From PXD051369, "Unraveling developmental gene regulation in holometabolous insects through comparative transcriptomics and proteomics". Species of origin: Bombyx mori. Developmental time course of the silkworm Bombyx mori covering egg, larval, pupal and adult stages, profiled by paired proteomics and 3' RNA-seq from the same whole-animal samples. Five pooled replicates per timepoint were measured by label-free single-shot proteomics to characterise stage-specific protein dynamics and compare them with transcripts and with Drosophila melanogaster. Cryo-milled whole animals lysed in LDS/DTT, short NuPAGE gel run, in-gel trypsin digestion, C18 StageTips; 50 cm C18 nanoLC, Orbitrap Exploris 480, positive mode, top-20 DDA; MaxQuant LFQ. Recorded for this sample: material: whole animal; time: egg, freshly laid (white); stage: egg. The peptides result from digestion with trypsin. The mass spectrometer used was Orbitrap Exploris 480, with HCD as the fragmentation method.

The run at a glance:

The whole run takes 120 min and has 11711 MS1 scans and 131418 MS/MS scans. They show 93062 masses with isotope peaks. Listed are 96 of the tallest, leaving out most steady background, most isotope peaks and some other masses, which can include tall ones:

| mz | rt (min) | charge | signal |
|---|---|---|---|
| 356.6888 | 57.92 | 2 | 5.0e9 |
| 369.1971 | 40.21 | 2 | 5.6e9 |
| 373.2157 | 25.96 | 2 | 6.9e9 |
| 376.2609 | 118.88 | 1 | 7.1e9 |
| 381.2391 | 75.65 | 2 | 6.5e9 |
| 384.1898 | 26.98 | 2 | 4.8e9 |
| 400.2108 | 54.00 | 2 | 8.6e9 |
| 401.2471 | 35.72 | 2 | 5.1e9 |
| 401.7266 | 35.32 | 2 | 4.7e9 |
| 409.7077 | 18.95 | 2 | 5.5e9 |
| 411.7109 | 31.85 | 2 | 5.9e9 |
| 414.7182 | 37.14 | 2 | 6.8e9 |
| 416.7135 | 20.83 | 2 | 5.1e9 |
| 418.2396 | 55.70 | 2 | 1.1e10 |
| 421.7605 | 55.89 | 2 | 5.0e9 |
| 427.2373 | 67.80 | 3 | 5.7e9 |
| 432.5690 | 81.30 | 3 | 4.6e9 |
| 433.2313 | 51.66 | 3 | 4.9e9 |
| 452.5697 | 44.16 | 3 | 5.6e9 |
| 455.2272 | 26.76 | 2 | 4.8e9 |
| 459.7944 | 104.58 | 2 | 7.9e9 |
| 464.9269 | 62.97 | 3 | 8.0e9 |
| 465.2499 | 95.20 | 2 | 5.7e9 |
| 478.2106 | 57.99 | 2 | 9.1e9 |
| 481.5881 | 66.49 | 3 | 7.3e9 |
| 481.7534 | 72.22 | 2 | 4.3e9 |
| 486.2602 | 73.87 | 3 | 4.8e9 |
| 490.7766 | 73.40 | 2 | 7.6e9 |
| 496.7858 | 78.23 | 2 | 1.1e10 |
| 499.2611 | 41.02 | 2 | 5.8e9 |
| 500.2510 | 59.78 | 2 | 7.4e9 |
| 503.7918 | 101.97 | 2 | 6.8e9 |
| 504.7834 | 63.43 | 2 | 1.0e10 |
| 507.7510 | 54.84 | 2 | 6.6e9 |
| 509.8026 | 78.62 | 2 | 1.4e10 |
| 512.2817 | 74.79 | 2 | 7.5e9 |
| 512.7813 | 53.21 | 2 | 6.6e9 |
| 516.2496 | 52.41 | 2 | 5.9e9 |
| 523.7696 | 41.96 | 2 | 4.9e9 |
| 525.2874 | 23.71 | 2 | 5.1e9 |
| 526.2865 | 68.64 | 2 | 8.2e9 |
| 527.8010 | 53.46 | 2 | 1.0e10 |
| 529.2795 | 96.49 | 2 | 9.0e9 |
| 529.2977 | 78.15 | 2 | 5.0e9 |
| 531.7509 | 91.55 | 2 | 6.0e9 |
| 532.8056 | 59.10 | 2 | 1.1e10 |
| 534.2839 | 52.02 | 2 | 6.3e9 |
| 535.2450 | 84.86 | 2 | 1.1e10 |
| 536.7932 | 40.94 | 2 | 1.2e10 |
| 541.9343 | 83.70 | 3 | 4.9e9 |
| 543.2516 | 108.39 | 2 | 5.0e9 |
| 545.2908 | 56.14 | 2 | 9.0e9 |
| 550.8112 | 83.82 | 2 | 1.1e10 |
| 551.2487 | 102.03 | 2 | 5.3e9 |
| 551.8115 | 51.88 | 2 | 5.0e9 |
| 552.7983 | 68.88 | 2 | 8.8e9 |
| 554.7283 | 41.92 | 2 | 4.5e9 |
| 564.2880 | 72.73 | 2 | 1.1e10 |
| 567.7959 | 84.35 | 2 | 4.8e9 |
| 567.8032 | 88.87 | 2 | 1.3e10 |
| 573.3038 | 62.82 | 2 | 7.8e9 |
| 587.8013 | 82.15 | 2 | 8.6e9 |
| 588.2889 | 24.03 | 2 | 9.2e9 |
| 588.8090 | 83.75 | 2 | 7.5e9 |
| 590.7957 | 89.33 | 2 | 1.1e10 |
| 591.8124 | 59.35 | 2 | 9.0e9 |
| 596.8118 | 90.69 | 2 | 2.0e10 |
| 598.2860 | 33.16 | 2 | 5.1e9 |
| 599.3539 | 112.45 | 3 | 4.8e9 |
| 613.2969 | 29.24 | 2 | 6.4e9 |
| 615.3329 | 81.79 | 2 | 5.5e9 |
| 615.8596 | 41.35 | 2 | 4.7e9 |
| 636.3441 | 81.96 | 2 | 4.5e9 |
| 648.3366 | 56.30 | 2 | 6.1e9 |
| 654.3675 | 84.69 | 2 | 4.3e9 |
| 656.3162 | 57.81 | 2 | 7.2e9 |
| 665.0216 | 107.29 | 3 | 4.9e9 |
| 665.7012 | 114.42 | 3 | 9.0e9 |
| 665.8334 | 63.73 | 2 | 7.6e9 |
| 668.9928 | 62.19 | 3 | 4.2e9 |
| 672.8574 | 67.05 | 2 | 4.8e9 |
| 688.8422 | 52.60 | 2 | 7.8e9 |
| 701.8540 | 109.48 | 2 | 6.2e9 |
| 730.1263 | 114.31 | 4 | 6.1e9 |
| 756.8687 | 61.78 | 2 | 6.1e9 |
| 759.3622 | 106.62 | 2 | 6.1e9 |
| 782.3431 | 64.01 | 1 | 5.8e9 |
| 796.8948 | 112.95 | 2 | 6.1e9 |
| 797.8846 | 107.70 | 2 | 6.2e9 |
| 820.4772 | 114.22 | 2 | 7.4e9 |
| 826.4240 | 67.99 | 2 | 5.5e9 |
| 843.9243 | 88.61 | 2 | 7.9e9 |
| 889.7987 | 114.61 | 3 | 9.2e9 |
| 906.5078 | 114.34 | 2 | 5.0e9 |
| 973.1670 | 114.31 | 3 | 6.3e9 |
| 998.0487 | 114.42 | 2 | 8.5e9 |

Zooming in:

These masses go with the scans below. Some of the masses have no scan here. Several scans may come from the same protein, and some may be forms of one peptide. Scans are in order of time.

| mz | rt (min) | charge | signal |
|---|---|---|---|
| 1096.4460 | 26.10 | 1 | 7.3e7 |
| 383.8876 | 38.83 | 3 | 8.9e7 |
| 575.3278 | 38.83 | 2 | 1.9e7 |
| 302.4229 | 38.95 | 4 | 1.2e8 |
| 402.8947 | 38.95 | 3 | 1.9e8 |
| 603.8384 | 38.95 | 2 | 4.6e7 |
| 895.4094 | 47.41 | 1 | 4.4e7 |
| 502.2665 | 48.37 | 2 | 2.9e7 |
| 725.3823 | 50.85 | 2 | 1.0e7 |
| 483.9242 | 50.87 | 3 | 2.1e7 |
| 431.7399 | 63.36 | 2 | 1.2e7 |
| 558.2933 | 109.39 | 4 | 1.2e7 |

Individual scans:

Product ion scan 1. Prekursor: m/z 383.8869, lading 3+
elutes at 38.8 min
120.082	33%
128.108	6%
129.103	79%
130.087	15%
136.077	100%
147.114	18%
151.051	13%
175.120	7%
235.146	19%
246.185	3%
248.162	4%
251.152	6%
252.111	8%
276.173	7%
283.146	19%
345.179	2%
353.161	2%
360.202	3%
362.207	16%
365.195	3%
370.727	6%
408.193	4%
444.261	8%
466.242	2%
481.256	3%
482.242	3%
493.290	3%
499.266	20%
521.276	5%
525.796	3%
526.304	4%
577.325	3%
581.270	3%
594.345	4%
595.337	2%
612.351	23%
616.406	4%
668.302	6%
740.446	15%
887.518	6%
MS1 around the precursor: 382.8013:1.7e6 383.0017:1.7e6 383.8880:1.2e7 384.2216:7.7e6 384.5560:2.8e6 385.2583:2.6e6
Ranked matches: {"VYFKIHNTK": "confident, 99%"}
Protein: Low molecular mass lipoprotein PBMHPC-23 (P09338) (or a close relative)
Explained peaks: 136.077 Imm-Y, 129.103 y1-H2O, 120.082 Imm-F, 612.351 y5, 499.266 y4, 235.146 a2, 147.114 y1, 362.207 y3, 740.446 y6, 130.087 y1-NH3, 252.111 internal HN, 444.261 y7++, 276.173 internal FK, 370.727 y6++, 887.518 y7, 251.152 internal IH, 521.276 b4-NH3, 594.345 y5-H2O, 248.162 y2, 365.195 internal IHN, 481.256 y4-H2O, 493.290 internal KIHN, 525.796 y8++, 482.242 y4-NH3, 466.242 internal IHNT, 353.161 internal HNT, 345.179 y3-NH3

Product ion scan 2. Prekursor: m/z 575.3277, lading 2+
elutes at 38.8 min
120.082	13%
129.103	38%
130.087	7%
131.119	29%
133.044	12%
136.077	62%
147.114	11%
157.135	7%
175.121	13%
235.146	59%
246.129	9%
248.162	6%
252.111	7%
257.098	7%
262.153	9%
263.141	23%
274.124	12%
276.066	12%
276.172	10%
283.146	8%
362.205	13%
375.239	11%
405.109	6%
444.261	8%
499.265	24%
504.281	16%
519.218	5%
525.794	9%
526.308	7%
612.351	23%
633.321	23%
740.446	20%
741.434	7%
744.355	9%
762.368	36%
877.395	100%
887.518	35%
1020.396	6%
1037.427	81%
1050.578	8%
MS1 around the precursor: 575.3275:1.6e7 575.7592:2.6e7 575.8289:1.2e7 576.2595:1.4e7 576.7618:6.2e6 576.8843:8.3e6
The same neutral mass as scan 1, at another charge and at about the same time. Recurring here: scan 1's y2, y3, y4, y5, y6, y7, y7++ and y8++.
Ranked matches: {"VYFKIHNTK": "confident, 99%"}
Protein: Low molecular mass lipoprotein PBMHPC-23 (P09338) (or a close relative)
Explained peaks: 136.077 Imm-Y, 235.146 a2, 129.103 y1-H2O, 887.518 y7, 499.265 y4, 263.141 b2, 612.351 y5, 740.446 y6, 362.205 y3, 120.082 Imm-F, 147.114 y1, 276.172 internal FK, 525.794 y8++, 444.261 y7++, 1050.578 y8, 130.087 y1-NH3, 252.111 internal HN, 248.162 y2
Further peaks fit a co-eluting peptide: IC[Carbamidomethyl]DEEELSR (2+), giving 175.121 y1, 262.153 y2, 274.124 b2, 375.239 y3, 504.281 y4, 633.321 y5, 762.368 y6, 877.395 y7, 1037.427 y8

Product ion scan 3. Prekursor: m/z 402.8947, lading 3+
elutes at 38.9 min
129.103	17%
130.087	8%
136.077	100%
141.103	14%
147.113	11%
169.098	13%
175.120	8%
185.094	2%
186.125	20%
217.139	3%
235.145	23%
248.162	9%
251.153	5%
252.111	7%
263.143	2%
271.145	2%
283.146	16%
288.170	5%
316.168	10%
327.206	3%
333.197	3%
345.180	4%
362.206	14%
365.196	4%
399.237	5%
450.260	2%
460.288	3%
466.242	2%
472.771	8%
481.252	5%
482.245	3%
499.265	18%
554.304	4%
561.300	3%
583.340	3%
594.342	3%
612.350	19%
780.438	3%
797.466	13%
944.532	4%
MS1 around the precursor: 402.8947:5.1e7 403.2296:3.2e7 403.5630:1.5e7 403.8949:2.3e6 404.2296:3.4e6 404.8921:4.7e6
Relative to scan 2, this peptide measures about 57.02 Da heavier. Recurring here: scan 2's b2, y1, y2, y3, y4 and y5. Shifted by that mass, divided by the ion's charge: that scan's y6 to 797.466, y7 to 944.532, y7++ to 472.771, y8++ to 554.304.
Ranked matches: {"VYFK[Carbamidomethyl]IHNTK": "probable, 90%"}
Protein: Low molecular mass lipoprotein PBMHPC-23 (P09338) (or a close relative)
Explained peaks: 136.077 Imm-Y, 235.145 a2, 612.350 y5, 499.265 y4, 129.103 y1-H2O, 362.206 y3, 797.466 y6, 147.113 y1, 248.162 y2, 472.771 y7++, 130.087 y1-NH3, 252.111 internal HN, 481.252 y4-H2O, 251.153 internal IH, 399.237 y6++, 365.196 internal IHN, 944.532 y7, 554.304 y8++, 345.180 y3-NH3, 780.438 y6-NH3, 583.340 internal FK[Carbamidomethyl]IH, 594.342 y5-H2O, 466.242 internal IHNT, 263.143 b2

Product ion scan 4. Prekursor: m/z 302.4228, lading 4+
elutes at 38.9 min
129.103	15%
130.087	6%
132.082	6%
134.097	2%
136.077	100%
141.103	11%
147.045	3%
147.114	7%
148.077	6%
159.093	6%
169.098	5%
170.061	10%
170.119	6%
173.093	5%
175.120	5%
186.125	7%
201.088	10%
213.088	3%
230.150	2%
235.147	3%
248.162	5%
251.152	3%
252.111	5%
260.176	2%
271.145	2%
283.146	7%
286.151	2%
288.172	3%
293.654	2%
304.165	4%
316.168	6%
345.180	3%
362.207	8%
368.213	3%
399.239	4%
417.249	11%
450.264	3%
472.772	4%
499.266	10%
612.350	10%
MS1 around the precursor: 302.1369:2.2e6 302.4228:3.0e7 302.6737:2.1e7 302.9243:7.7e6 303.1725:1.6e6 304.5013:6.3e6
Same neutral mass as scan 3, at another charge and at about the same time. The peaks in common include that scan's y1, y2, y3, y4, y5, y6++ and y7++.
Ranked matches: {"VYFK[Carbamidomethyl]IHNTK": "probable, 90%"}
Protein: Low molecular mass lipoprotein PBMHPC-23 (P09338) (or a close relative)
Explained peaks: 136.077 Imm-Y, 129.103 y1-H2O, 612.350 y5, 499.266 y4, 362.207 y3, 147.114 y1, 130.087 y1-NH3, 173.093 y3-NH3++, 248.162 y2, 252.111 internal HN, 399.239 y6++, 472.772 y7++, 251.152 internal IH, 235.147 a2, 345.180 y3-NH3, 230.150 y2-H2O

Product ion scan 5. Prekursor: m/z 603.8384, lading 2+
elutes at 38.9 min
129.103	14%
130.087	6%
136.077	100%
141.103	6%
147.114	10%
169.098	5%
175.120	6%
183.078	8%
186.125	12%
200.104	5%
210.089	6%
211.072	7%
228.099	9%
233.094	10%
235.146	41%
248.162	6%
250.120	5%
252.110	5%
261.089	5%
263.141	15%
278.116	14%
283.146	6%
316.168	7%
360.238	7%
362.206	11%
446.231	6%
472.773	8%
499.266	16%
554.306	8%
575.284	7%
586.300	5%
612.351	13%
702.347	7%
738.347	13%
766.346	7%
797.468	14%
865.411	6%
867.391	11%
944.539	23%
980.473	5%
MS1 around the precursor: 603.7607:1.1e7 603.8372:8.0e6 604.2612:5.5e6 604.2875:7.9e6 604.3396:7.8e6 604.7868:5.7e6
Same neutral mass as scan 3, in a different charge state and at about the same time. The peaks in common include scan 3's y2, y3, y4, y5, y6, y7, y7++ and y8++.
Ranked matches: {"VYFK[Carbamidomethyl]IHNTK": "probable, 90%"}
Protein: Low molecular mass lipoprotein PBMHPC-23 (P09338) (or a close relative)
Explained peaks: 136.077 Imm-Y, 235.146 a2, 944.539 y7, 499.266 y4, 263.141 b2, 129.103 y1-H2O, 797.468 y6, 612.351 y5, 362.206 y3, 147.114 y1, 554.306 y8++, 472.773 y7++, 248.162 y2, 130.087 y1-NH3, 252.110 internal HN

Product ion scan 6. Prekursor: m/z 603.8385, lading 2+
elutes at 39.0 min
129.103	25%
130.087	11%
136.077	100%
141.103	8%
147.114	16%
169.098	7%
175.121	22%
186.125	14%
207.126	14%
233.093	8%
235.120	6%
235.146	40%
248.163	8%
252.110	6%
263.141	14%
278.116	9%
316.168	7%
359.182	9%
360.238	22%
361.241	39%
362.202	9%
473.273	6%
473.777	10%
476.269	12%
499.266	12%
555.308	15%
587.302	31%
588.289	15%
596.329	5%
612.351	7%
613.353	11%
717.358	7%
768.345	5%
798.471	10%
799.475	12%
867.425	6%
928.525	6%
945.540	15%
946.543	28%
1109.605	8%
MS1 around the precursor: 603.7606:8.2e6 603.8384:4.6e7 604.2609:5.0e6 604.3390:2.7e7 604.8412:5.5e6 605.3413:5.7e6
The same neutral mass as scan 3, at another charge and at about the same time. Shared peaks include scan 3's b2, y1, y2, y3, y4 and y5.
Ranked matches: {"VYFK[Carbamidomethyl]IHNTK": "likely, 70%"}
Protein: Low molecular mass lipoprotein PBMHPC-23 (P09338) (or a close relative), if the peptide is right
Explained peaks: 136.077 Imm-Y, 235.146 a2, 129.103 y1-H2O, 147.114 y1, 263.141 b2, 499.266 y4, 130.087 y1-NH3, 362.202 y3, 248.163 y2, 612.351 y5

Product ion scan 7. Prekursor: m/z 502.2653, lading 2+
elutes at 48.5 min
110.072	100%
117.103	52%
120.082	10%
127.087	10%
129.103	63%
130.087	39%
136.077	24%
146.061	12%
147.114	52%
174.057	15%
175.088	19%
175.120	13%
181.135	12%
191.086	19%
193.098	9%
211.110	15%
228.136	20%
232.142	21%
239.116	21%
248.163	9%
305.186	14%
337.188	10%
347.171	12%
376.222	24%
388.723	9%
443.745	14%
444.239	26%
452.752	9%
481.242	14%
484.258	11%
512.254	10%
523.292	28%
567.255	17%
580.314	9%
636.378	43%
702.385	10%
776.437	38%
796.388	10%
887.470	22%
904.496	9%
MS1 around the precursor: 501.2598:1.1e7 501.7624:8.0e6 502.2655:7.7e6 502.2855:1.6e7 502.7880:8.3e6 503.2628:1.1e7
Ranked matches: {"HTELVSW[Trp->Kynurenin]K": "probable, 90%"}
Protein: Low molecular mass lipoprotein PBMHPC-23 (P09338)
Explained peaks: 110.072 Imm-H, 129.103 y1-H2O, 147.114 y1, 636.378 y5, 130.087 y1-NH3, 523.292 y4, 239.116 b2, 481.242 b4, 337.188 y2, 580.314 b5

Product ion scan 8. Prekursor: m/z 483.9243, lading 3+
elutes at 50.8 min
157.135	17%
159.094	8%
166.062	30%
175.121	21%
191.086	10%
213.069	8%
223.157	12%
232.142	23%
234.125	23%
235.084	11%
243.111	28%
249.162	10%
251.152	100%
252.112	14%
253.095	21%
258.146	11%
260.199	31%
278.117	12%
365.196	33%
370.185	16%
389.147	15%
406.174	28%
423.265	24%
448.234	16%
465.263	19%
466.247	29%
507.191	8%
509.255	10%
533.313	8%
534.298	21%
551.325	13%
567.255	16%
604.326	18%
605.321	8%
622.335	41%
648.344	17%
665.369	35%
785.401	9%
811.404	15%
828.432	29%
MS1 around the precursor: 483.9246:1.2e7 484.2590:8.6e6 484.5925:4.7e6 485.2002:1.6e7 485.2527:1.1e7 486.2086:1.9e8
Ranked matches: {"IHNTK[Formyl]YNQYLK": "probable, 90%"}
Protein: Low molecular mass lipoprotein PBMHPC-23 (P09338) (or a close relative)
Explained peaks: 251.152 b2, 622.335 b5, 665.369 y5, 365.196 b3, 260.199 y2, 466.247 b4, 828.432 y6, 406.174 internal YNQ, 243.111 internal NQ, 423.265 y3, 534.298 y4-NH3, 604.326 b5-H2O, 648.344 y5-NH3, 448.234 b4-H2O, 811.404 y6-NH3, 252.112 internal HN, 551.325 y4, 223.157 a2, 278.117 internal YN, 258.146 internal TK[Formyl], 785.401 b6, 533.313 y4-H2O

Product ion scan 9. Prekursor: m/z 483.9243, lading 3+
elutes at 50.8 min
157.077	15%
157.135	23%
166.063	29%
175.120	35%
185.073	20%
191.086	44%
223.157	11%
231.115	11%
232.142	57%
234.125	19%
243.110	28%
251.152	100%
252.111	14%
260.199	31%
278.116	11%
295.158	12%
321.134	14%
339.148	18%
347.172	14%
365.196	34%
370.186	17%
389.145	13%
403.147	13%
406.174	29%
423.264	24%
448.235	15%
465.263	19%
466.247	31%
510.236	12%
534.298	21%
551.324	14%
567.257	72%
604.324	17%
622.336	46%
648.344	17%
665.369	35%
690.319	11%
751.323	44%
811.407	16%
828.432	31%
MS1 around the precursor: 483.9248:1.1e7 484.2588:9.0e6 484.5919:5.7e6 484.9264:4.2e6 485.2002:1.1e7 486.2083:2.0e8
The same precursor as scan 8 and at about the same time. The peaks in common include that scan's b3, b4, b5, y2, y3, y4, y5 and y6.
Ranked matches: {"IHNTK[Formyl]YNQYLK": "probable, 90%"}
Protein: Low molecular mass lipoprotein PBMHPC-23 (P09338) (or a close relative)
Explained peaks: 251.152 b2, 622.336 b5, 665.369 y5, 365.196 b3, 466.247 b4, 828.432 y6, 260.199 y2, 406.174 internal YNQ, 243.110 internal NQ, 423.264 y3, 534.298 y4-NH3, 604.324 b5-H2O, 648.344 y5-NH3, 811.407 y6-NH3, 448.235 b4-H2O, 551.324 y4, 252.111 internal HN, 223.157 a2, 278.116 internal YN

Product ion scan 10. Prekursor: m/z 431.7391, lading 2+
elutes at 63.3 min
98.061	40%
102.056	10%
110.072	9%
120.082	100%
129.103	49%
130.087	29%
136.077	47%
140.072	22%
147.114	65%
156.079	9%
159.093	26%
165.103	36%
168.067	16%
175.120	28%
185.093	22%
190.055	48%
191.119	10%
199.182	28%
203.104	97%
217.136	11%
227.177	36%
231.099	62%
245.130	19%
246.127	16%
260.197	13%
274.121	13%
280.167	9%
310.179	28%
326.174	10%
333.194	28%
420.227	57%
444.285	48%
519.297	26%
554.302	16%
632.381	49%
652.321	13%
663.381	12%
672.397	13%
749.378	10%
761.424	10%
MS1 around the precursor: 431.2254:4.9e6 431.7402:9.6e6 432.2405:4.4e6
Ranked matches: {"TELVSWK": "confident, 99%"}
Protein: Low molecular mass lipoprotein PBMHPC-23 (P09338)
Explained peaks: 203.104 a2, 147.114 y1, 231.099 b2, 420.227 y3, 632.381 y5, 129.103 y1-H2O, 130.087 y1-NH3, 333.194 y2, 159.093 Imm-W, 519.297 y4, 102.056 Imm-E, 761.424 y6, 326.174 b3-H2O

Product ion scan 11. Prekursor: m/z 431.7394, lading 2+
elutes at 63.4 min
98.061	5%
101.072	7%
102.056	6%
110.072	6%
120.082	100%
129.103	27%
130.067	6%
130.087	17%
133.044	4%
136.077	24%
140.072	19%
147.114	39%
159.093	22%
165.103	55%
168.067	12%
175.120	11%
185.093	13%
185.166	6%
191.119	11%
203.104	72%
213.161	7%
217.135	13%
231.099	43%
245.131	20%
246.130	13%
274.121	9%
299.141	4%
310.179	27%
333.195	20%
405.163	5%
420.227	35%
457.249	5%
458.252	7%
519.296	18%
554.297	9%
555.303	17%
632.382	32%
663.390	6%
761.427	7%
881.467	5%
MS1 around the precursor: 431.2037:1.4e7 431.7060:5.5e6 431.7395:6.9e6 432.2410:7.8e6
Same precursor as scan 10 and at about the same time. The peaks in common include scan 10's b2, y1, y2, y3, y4, y5 and y6.
Ranked matches: {"TELVSWK": "confident, 99%"}
Protein: Low molecular mass lipoprotein PBMHPC-23 (P09338)
Explained peaks: 203.104 a2, 231.099 b2, 147.114 y1, 420.227 y3, 632.382 y5, 129.103 y1-H2O, 159.093 Imm-W, 333.195 y2, 519.296 y4, 130.087 y1-NH3, 761.427 y6, 102.056 Imm-E

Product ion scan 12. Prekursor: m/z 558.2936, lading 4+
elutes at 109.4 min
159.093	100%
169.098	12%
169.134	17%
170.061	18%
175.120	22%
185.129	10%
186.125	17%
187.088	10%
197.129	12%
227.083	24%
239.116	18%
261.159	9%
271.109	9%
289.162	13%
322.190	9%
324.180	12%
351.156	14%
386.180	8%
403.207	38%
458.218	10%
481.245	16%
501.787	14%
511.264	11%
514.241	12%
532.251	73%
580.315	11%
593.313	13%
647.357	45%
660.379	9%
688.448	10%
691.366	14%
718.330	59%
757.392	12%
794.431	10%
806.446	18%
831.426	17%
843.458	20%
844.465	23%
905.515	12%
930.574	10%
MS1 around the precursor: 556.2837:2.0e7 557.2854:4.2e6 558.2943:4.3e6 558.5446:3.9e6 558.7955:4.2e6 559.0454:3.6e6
Ranked matches: not identified

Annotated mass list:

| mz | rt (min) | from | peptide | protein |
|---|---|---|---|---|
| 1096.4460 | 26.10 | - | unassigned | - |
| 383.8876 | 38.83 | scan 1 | VYFKIHNTK | Low molecular mass lipoprotein PBMHPC-23 (P09338) (or a close relative) |
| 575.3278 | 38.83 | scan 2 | VYFKIHNTK | Low molecular mass lipoprotein PBMHPC-23 (P09338) (or a close relative) |
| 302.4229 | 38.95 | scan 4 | VYFK[Carbamidomethyl]IHNTK | Low molecular mass lipoprotein PBMHPC-23 (P09338) (or a close relative) |
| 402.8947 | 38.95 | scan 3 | VYFK[Carbamidomethyl]IHNTK | Low molecular mass lipoprotein PBMHPC-23 (P09338) (or a close relative) |
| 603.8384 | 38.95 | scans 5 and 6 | VYFK[Carbamidomethyl]IHNTK | Low molecular mass lipoprotein PBMHPC-23 (P09338) (or a close relative) |
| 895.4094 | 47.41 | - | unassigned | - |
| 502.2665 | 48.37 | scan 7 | HTELVSW[Trp->Kynurenin]K | Low molecular mass lipoprotein PBMHPC-23 (P09338) |
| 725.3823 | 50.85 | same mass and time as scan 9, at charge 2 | IHNTK[Formyl]YNQYLK | Low molecular mass lipoprotein PBMHPC-23 (P09338) (or a close relative) |
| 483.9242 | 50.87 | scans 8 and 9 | IHNTK[Formyl]YNQYLK | Low molecular mass lipoprotein PBMHPC-23 (P09338) (or a close relative) |
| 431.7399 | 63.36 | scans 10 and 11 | TELVSWK | Low molecular mass lipoprotein PBMHPC-23 (P09338) |
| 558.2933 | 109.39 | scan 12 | unassigned | - |

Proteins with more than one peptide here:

- Scans 1, 2, 3, 4, 5, 7, 8, 9, 10 and 11: 4 peptides of Low molecular mass lipoprotein PBMHPC-23 (P09338). These scans cover residues 146-153 and 163-177 of its 264 residues. 2 of the peptides could also come from a close relative. Scan 6 may belong here too.